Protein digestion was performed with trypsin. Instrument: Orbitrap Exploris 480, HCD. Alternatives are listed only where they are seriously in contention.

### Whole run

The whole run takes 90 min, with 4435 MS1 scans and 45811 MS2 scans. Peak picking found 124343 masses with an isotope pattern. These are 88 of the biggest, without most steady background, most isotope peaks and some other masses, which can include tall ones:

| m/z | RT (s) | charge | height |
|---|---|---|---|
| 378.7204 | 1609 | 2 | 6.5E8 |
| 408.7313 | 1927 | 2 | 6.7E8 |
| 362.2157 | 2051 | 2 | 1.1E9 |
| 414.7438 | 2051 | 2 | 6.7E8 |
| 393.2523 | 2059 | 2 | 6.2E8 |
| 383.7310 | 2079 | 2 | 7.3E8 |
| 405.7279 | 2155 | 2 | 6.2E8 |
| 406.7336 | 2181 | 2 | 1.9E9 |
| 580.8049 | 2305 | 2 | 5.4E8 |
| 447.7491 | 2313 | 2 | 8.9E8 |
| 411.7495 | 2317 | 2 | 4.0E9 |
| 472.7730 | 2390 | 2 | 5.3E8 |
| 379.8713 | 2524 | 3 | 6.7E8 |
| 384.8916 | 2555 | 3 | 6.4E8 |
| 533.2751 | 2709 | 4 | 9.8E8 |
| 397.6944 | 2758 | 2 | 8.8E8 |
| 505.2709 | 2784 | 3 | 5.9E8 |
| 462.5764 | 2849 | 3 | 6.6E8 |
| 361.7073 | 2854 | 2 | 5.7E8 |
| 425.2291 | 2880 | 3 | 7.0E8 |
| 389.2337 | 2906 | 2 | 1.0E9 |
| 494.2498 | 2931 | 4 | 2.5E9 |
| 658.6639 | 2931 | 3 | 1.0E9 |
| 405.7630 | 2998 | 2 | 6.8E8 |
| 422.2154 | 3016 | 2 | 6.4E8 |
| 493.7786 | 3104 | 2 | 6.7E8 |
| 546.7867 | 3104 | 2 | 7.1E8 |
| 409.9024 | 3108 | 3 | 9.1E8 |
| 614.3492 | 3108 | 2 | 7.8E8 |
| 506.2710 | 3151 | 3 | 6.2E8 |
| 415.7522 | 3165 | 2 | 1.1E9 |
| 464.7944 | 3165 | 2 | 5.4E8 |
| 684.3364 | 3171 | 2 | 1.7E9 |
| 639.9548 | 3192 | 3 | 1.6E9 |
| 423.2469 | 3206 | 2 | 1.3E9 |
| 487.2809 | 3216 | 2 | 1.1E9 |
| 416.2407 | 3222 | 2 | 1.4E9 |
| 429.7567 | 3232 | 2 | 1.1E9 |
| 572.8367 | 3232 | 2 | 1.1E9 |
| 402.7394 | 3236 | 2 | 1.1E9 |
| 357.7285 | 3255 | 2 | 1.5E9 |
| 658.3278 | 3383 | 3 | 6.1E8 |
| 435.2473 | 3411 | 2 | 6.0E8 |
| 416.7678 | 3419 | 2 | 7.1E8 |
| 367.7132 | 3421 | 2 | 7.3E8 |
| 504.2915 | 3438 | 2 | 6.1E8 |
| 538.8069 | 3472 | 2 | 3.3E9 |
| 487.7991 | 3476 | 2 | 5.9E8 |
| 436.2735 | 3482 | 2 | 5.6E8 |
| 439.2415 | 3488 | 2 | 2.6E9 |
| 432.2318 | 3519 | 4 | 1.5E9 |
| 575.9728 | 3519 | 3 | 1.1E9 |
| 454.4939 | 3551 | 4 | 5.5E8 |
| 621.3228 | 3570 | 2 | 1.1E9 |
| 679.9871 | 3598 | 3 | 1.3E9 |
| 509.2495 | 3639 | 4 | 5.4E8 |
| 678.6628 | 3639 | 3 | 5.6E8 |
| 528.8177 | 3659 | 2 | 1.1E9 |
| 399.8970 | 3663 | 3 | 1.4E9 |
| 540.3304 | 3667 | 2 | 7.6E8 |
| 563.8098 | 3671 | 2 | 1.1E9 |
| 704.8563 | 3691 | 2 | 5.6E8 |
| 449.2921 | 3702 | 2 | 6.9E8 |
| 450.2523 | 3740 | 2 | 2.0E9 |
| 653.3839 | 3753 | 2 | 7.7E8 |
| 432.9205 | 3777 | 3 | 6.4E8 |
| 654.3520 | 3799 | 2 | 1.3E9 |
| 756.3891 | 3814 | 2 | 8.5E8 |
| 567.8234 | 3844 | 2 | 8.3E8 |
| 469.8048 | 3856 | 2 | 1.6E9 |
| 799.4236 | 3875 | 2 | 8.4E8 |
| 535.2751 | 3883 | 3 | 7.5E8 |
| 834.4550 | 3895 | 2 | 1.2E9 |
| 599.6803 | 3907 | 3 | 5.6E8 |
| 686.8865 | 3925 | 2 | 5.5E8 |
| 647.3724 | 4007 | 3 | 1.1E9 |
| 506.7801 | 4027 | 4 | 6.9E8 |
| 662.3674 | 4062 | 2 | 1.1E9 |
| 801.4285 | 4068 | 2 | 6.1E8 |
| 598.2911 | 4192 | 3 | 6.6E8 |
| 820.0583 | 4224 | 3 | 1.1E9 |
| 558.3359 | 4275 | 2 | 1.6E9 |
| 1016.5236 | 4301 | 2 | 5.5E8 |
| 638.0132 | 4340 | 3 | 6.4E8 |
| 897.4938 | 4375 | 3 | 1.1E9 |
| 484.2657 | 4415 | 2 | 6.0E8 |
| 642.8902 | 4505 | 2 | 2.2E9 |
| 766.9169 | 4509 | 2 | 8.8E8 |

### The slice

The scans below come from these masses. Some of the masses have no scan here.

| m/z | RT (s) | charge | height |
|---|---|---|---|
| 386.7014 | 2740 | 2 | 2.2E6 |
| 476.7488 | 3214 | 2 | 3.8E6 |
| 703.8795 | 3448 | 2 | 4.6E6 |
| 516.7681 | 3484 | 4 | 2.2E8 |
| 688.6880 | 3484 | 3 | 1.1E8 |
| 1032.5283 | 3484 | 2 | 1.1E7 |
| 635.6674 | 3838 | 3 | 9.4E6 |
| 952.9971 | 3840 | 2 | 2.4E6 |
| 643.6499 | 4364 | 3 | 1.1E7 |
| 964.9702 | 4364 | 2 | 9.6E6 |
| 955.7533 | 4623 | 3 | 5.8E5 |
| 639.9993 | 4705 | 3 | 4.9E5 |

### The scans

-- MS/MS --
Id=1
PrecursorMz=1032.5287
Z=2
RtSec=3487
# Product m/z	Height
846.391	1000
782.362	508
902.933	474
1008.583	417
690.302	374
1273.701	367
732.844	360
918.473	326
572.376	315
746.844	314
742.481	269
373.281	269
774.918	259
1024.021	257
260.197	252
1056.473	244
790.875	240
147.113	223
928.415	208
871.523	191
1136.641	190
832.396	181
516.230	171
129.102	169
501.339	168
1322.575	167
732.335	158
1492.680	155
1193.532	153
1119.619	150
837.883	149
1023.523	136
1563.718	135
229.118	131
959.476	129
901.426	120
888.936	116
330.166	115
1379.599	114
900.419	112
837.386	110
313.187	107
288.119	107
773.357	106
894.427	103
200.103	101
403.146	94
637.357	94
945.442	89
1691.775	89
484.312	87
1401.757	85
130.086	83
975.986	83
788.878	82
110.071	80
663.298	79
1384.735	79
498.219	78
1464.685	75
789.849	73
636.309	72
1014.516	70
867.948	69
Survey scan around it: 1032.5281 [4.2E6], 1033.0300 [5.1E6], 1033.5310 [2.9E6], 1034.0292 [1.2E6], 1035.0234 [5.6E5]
What it could be:
1. IDTADFQHQHEGIAQLLK: 99%
Peak annotations: immonium H (110.071), y1-H2O+ (129.102), y1-NH3+ (130.086), y1+ (147.113), internal-AQ (200.103), b2+ (229.118), y2+ (260.197), internal-DTA (288.119), internal-IAQ (313.187), b3+ (330.166), y3+ (373.281), internal-DTAD (403.146), y4-NH3+ (484.312), b5-H2O+ (498.219), y4+ (501.339), b5+ (516.230), y5+ (572.376), y11++ (637.357), b6+ (663.298), b12++ (690.302), y7+ (742.481), b13++ (746.844), y13++ (774.918), b14++ (782.362), b15-H2O++ (837.386), b15-NH3++ (837.883), b15++ (846.391), y15++ (867.948), y8+ (871.523), b16-NH3++ (894.427), a8+ (900.419), a8+ iso1 (901.426), b16++ (902.933), y16++ (918.473), b8+ (928.415), b17++ (959.476), y17++ (975.986), y9+ (1008.583), prec-H2O++ (1023.523), prec-NH3++ (1024.021), b9+ (1056.473), y10-NH3+ (1119.619), y10+ (1136.641), b10+ (1193.532), y11+ (1273.701), b11+ (1322.575), b12+ (1379.599), y12-NH3+ (1384.735), y12+ (1401.757), a13+ (1464.685), b13+ (1492.680), b14+ (1563.718), b15+ (1691.775)

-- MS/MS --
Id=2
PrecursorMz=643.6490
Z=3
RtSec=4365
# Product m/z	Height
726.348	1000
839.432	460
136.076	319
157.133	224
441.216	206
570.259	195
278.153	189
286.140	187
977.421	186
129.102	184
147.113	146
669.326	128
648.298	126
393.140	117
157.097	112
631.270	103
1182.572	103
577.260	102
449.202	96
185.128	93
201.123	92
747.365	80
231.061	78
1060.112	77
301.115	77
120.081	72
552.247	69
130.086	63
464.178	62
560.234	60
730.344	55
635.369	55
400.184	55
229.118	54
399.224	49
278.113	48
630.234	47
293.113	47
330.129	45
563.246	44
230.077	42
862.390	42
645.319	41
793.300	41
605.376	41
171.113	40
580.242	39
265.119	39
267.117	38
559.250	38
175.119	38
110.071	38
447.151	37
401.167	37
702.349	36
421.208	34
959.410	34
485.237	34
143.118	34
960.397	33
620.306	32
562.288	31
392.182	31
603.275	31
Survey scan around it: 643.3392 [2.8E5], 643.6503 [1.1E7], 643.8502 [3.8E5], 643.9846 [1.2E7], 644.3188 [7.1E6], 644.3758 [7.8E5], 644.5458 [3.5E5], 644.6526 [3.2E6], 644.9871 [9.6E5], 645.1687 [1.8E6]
What it could be:
1. ALYNDAVDDILGVEYMK: 99%
Peak annotations: y1-H2O+ (129.102), y1-NH3+ (130.086), immonium Y (136.076), internal-AV-CO (143.118), y1+ (147.113), internal-GV (157.097), a2+ (157.133), internal-AV (171.113), b2+ (185.128), internal-DI-CO (201.123), internal-DI (229.118), internal-ND (230.077), internal-DD (231.061), internal-EY-CO (265.119), internal-YN (278.113), y2+ (278.153), internal-DAV (286.140), internal-EY (293.113), internal-NDA (301.115), internal-VDD (330.129), internal-VEY (392.182), internal-YND (393.140), internal-DILG (399.224), internal-NDAV (400.184), internal-DAVD (401.167), y3+ (441.216), internal-GVEY (449.202), internal-YNDA (464.178), y4-H2O+ (552.247), b5-H2O+ (559.250), b5-NH3+ (560.234), y4+ (570.259), b5+ (577.260), a6+ (620.306), b6-NH3+ (631.270), b6+ (648.298), y5+ (669.326), y6+ (726.348), b7-NH3+ (730.344), b7+ (747.365), y7+ (839.432), b8+ (862.390), b9-H2O+ (959.410), b9-NH3+ (960.397), b9+ (977.421), y10+ (1182.572)

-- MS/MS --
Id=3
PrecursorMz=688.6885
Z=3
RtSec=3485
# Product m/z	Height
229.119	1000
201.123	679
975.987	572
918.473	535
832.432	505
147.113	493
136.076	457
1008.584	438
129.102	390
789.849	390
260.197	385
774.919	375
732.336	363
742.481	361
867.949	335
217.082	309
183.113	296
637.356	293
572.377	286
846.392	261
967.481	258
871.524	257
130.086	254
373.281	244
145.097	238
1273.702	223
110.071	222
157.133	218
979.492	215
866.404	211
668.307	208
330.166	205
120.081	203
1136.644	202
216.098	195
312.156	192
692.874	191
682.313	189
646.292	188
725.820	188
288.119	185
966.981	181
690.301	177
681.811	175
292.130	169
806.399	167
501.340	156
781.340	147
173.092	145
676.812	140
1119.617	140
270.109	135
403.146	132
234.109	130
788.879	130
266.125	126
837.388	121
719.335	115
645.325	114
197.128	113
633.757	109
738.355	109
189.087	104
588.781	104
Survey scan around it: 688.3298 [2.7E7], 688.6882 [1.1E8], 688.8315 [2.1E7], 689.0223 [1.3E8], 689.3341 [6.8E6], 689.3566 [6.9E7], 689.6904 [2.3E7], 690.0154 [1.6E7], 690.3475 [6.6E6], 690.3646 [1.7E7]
Same neutral mass as scan 1, in a different charge state and at about the same time. The peaks in common include that scan's y9+, y10+, y11+, y11++, y13++, y15++, y16++ and y17++.
What it could be:
1. IDTADFQHQHEGIAQLLK: 99%
Peak annotations: immonium H (110.071), immonium F (120.081), y1-H2O+ (129.102), y1-NH3+ (130.086), internal-TA-CO (145.097), y1+ (147.113), internal-TA (173.092), internal-DT-CO (189.087), a2+ (201.123), internal-DT (217.082), b2+ (229.119), y2+ (260.197), internal-QH (266.125), internal-DTA-H2O (270.109), internal-DTA (288.119), b3-H2O+ (312.156), b3+ (330.166), y3+ (373.281), internal-DTAD (403.146), y4+ (501.340), y5+ (572.377), y11++ (637.356), b12++ (690.301), y12-NH3++ (692.874), y7+ (742.481), y13++ (774.919), y14++ (832.432), b15-H2O++ (837.388), b15++ (846.392), y15++ (867.949), y8+ (871.524), y16++ (918.473), y17-H2O++ (966.981), y17-NH3++ (967.481), y17++ (975.987), y9+ (1008.584), y10-NH3+ (1119.617), y10+ (1136.644), y11+ (1273.702)

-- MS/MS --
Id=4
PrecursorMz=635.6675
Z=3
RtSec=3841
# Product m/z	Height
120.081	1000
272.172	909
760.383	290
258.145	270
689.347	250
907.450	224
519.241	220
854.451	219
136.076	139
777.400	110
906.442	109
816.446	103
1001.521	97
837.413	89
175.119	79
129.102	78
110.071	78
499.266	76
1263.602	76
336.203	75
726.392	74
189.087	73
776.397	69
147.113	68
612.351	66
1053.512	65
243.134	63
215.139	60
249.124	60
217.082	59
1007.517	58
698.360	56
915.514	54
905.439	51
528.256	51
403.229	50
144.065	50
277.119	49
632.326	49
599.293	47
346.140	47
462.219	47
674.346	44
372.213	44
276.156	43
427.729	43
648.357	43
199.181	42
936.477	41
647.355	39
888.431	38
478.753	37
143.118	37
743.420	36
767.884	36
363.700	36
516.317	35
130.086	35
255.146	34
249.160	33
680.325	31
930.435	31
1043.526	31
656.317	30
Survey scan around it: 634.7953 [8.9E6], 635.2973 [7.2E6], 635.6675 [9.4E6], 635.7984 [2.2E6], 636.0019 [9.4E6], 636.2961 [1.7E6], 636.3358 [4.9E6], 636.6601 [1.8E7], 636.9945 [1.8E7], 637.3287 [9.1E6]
What it could be:
1. SGLIYGIGHAVYSISDPR: 90%
Peak annotations: immonium H (110.071), immonium Y (136.076), y1+ (175.119), y2-NH3+ (255.146), b3+ (258.145), y2+ (272.172), y6+ (674.346), y14++ (767.884), y7+ (837.413), y8+ (936.477), y9+ (1007.517)
Likely co-fragmented peptide: VVHYINQFFAGIGGEEK (3+), giving y1+ (147.113), y2+ (276.156), b3+ (336.203), y4+ (462.219), b4+ (499.266), y5+ (519.241), b5+ (612.351), y6+ (632.326), y7+ (689.347), b6+ (726.392), y8+ (760.383), b7+ (854.451), y9+ (907.450), b8+ (1001.521)

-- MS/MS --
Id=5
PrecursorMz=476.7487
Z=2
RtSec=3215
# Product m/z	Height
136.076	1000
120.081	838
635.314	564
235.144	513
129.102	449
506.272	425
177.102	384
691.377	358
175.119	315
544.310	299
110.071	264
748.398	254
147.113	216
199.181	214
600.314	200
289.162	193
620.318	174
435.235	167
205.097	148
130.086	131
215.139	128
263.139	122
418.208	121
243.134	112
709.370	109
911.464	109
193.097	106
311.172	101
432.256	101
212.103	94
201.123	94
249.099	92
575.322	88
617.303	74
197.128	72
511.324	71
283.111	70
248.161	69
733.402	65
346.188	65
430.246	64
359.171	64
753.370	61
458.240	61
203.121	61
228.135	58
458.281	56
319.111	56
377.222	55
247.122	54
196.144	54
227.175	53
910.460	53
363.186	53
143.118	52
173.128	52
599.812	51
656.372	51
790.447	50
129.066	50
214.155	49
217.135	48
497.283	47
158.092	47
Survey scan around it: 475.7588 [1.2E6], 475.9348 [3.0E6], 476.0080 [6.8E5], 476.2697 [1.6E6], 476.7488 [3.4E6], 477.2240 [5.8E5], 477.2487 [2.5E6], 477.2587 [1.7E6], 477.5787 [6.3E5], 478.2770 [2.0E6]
What it could be:
1. GFIEAPYR: 99%
Peak annotations: immonium F (120.081), immonium Y (136.076), y1-NH3+ (158.092), y1+ (175.119), a2+ (177.102), b2+ (205.097), internal-IE-CO (215.139), internal-IE (243.134), y3-NH3+ (418.208), y3+ (435.235), y4+ (506.272), y5-H2O+ (617.303), y5+ (635.314), y6+ (748.398)

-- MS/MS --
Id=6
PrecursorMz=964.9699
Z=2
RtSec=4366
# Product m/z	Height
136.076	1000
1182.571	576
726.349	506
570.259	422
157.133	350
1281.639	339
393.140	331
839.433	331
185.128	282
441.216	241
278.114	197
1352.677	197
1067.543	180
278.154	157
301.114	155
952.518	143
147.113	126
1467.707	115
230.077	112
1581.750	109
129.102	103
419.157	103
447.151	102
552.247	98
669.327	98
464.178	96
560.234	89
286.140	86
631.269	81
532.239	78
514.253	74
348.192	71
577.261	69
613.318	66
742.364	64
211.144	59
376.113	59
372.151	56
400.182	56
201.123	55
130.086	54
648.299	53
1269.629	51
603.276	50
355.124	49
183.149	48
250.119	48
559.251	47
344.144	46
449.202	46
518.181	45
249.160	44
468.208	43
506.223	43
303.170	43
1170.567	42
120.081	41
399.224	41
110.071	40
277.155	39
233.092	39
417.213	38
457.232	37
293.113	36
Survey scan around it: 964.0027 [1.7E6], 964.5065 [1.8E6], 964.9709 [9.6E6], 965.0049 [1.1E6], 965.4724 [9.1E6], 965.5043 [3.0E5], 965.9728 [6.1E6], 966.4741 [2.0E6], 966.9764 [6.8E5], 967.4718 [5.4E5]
Same neutral mass as scan 2, at another charge and at about the same time. Recurring here: that scan's y1+, y2+, y3+, y4+, y5+, y6+, y7+ and y10+.
What it could be:
1. ALYNDAVDDILGVEYMK: 99%
Peak annotations: y1-H2O+ (129.102), y1-NH3+ (130.086), immonium Y (136.076), y1+ (147.113), a2+ (157.133), b2+ (185.128), internal-ND (230.077), internal-LY-CO (249.160), internal-YN-CO (250.119), internal-LY (277.155), internal-YN (278.114), y2+ (278.154), internal-DAV (286.140), internal-EY (293.113), internal-NDA (301.114), internal-DDI (344.144), b3+ (348.192), internal-YND (393.140), internal-DILG (399.224), internal-NDAV (400.182), y3+ (441.216), internal-GVEY (449.202), internal-DDIL (457.232), internal-YNDA (464.178), internal-LYND (506.223), y4-H2O+ (552.247), b5-H2O+ (559.251), b5-NH3+ (560.234), y4+ (570.259), b5+ (577.261), b6-NH3+ (631.269), b6+ (648.299), y5+ (669.327), y6+ (726.349), y7+ (839.433), y8+ (952.518), y9+ (1067.543), y10+ (1182.571), y11+ (1281.639), y12+ (1352.677), y13+ (1467.707), y14+ (1581.750)

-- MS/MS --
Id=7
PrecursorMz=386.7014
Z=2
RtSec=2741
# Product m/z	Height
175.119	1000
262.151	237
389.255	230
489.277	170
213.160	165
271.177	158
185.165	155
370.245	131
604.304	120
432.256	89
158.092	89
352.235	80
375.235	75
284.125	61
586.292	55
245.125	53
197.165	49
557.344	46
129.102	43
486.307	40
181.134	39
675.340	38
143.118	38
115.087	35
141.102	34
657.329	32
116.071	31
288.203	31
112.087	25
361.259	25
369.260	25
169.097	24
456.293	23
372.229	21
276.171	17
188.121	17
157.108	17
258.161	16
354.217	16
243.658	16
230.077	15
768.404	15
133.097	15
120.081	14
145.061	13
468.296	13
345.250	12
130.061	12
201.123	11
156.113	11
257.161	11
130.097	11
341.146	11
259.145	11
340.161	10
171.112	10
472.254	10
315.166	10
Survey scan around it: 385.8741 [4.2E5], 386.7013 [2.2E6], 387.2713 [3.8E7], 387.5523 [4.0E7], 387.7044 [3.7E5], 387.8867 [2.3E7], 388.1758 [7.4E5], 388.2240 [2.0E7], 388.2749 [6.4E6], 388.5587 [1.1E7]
What it could be:
1. PADGGISR: 99%
Peak annotations: immonium R-NH3 (112.087), a2+ (141.102), internal-GI-CO (143.118), y1-H2O+ (157.108), y1-NH3+ (158.092), b2+ (169.097), internal-GI (171.112), y1+ (175.119), internal-IS (201.123), internal-DGG (230.077), y2-NH3+ (245.125), y2+ (262.151), b3+ (284.125), internal-GGIS (315.166), b4+ (341.146), y3+ (375.235), y4+ (432.256), y5-NH3+ (472.254), y5+ (489.277), y6-H2O+ (586.292), y6+ (604.304), y7-H2O+ (657.329), y7+ (675.340)

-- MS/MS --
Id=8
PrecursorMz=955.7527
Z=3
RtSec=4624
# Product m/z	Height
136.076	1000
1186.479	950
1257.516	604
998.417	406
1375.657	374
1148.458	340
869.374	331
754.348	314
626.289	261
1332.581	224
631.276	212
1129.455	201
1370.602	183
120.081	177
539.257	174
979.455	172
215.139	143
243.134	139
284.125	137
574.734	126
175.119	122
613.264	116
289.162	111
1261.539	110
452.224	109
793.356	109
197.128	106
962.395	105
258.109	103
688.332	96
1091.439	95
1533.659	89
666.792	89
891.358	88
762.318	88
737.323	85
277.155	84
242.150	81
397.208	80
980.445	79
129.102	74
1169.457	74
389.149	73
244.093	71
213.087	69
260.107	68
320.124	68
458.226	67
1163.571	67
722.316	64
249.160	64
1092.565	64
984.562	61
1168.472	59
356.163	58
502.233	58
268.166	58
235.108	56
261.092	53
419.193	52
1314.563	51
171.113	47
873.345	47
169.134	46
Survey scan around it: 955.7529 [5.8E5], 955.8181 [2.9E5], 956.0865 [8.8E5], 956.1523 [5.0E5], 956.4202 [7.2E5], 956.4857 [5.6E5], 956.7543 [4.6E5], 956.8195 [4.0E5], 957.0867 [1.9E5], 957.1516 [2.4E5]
What it could be:
1. ELMQEMEAEGLAYLAGMEDQSSYNR: 99%
Peak annotations: immonium Y (136.076), internal-GL (171.113), y1+ (175.119), a2+ (215.139), internal-AY (235.108), internal-GLA (242.150), b2+ (243.134), internal-DQ (244.093), internal-YL-CO (249.160), internal-QE (258.109), internal-MQ (260.107), internal-EM (261.092), internal-YL (277.155), y2+ (289.162), b3-H2O+ (356.163), internal-MQE (389.149), y3+ (452.224), b4+ (502.233), y4+ (539.257), b5-H2O+ (613.264), y5+ (626.289), b5+ (631.276), y6-NH3+ (737.323), y6+ (754.348), b6+ (762.318), y7+ (869.374), b7-H2O+ (873.345), b7+ (891.358), b8+ (962.395), y8+ (998.417), b9+ (1091.439), y9+ (1129.455), b10+ (1148.458), y10-H2O+ (1168.472), y10-NH3+ (1169.457), y10+ (1186.479), y11+ (1257.516), b11+ (1261.539), b12-H2O+ (1314.563), b12+ (1332.581), y12+ (1370.602), y13+ (1533.659)

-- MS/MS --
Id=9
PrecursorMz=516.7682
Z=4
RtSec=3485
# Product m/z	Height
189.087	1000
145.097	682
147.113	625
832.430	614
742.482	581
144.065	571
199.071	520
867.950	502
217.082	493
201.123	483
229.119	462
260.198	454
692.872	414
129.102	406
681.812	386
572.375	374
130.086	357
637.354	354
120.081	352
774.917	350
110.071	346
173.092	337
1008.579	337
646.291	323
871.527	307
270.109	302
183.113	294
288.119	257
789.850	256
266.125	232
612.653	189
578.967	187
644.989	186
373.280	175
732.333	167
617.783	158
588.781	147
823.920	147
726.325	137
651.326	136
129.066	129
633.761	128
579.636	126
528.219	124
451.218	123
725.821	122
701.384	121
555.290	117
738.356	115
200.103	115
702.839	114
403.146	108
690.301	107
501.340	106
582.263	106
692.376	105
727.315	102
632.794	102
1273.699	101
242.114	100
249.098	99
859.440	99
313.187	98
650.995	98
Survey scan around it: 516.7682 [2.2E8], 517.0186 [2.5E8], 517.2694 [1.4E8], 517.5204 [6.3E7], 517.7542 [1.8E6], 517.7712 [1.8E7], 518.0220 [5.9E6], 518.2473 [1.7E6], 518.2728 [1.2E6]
The same neutral mass as scan 3, in a different charge state and at about the same time. The peaks in common include scan 3's y7+, y8+, y9+, y11+, y11++, y13++, y14++ and y15++.
What it could be:
1. IDTADFQHQHEGIAQLLK: 99%
Peak annotations: immonium H (110.071), immonium F (120.081), y1-H2O+ (129.102), y1-NH3+ (130.086), internal-TA-CO (145.097), y1+ (147.113), internal-TA (173.092), internal-DT-CO (189.087), internal-DT-H2O (199.071), internal-AQ (200.103), a2+ (201.123), internal-DT (217.082), b2+ (229.119), y2+ (260.198), internal-QH (266.125), internal-DTA-H2O (270.109), internal-DTA (288.119), internal-IAQ (313.187), y3+ (373.280), internal-DTAD (403.146), y4+ (501.340), internal-DFQH (528.219), y14+++ (555.290), y5+ (572.375), y15+++ (578.967), y16+++ (612.653), y11++ (637.354), y17+++ (650.995), y17+++ iso1 (651.326), b12++ (690.301), y12-H2O++ (692.376), y12-NH3++ (692.872), y12++ (701.384), y7+ (742.482), y13++ (774.917), y14-NH3++ (823.920), y14++ (832.430), y15-NH3++ (859.440), y15++ (867.950), y8+ (871.527), y9+ (1008.579), y11+ (1273.699)

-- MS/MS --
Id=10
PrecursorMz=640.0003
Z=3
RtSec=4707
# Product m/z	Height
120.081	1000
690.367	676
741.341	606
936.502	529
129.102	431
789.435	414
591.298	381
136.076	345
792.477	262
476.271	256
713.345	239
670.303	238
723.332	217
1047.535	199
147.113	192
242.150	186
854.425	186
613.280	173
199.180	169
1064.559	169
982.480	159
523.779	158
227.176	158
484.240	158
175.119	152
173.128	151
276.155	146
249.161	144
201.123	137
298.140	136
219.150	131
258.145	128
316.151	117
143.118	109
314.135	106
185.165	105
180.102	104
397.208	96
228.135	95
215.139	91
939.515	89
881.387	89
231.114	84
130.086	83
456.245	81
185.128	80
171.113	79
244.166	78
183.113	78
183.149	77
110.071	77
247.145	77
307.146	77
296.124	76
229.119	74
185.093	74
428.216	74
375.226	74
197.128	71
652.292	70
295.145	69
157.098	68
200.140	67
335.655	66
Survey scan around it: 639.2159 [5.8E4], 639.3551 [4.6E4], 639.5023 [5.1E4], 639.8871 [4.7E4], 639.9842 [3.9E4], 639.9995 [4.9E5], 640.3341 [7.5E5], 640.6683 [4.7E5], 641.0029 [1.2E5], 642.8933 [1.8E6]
What it could be:
1. PSEGLEGAIQFVVDTVEK: 99%
Peak annotations: immonium F (120.081), y1-H2O+ (129.102), y1-NH3+ (130.086), internal-GL-CO (143.118), y1+ (147.113), a2+ (157.098), internal-GL (171.113), internal-TV-CO (173.128), internal-TV-H2O (183.113), b2+ (185.093), internal-AI (185.128), internal-TV (201.123), internal-FV-CO (219.150), internal-VE (229.119), internal-IQ (242.150), internal-FV (247.145), y2-H2O+ (258.145), y2+ (276.155), b3-H2O+ (296.124), internal-VDT-H2O (298.140), b3+ (314.135), internal-VDT (316.151), y3+ (375.226), a5+ (456.245), y4+ (476.271), b5+ (484.240), y9-H2O++ (523.779), y5+ (591.298), b6+ (613.280), b7-H2O+ (652.292), b7+ (670.303), y6+ (690.367), a8+ (713.345), b8-H2O+ (723.332), b8+ (741.341), y7+ (789.435), b9+ (854.425), y8+ (936.502), b10+ (982.480), y9-NH3+ (1047.535), y9+ (1064.559)

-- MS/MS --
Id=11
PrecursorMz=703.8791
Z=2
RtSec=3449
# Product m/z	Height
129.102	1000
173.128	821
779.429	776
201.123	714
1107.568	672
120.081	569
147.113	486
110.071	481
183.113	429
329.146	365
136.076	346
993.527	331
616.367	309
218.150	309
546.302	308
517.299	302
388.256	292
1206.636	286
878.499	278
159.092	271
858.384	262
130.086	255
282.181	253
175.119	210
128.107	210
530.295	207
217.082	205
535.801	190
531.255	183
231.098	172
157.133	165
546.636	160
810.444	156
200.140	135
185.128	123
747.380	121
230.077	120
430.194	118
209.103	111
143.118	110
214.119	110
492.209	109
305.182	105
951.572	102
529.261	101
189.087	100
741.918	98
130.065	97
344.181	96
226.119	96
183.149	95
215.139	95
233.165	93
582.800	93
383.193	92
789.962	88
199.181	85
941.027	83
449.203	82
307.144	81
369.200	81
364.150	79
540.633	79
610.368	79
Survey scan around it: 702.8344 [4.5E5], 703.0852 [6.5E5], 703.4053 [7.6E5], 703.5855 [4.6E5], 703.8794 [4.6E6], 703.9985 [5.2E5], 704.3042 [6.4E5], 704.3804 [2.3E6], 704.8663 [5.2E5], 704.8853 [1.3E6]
What it could be:
1. VTVNDVYVEGIAK: 99%
Peak annotations: y1-H2O+ (129.102), y1-NH3+ (130.086), immonium Y (136.076), y1+ (147.113), internal-IA-CO (157.133), a2+ (173.128), b2-H2O+ (183.113), internal-IA (185.128), y2-H2O+ (200.140), b2+ (201.123), internal-VN (214.119), y2+ (218.150), internal-ND (230.077), b3-H2O+ (282.181), internal-VND (329.146), y4+ (388.256), internal-TVND (430.194), internal-YVEG (449.203), internal-NDVY (492.209), y5+ (517.299), b5+ (529.261), y6+ (616.367), y7+ (779.429), y8+ (878.499), y9+ (993.527), y10+ (1107.568), y11+ (1206.636)

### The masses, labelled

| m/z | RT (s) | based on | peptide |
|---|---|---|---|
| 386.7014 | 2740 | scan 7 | PADGGISR |
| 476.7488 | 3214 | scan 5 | GFIEAPYR |
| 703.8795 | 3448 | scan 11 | VTVNDVYVEGIAK |
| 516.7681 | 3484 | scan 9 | IDTADFQHQHEGIAQLLK |
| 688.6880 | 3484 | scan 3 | IDTADFQHQHEGIAQLLK |
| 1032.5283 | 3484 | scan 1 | IDTADFQHQHEGIAQLLK |
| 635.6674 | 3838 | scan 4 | SGLIYGIGHAVYSISDPR |
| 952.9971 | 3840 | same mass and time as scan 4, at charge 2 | SGLIYGIGHAVYSISDPR |
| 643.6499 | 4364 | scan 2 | ALYNDAVDDILGVEYMK |
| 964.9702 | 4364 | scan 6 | ALYNDAVDDILGVEYMK |
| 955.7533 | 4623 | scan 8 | ELMQEMEAEGLAYLAGMEDQSSYNR |
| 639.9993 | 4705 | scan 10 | PSEGLEGAIQFVVDTVEK |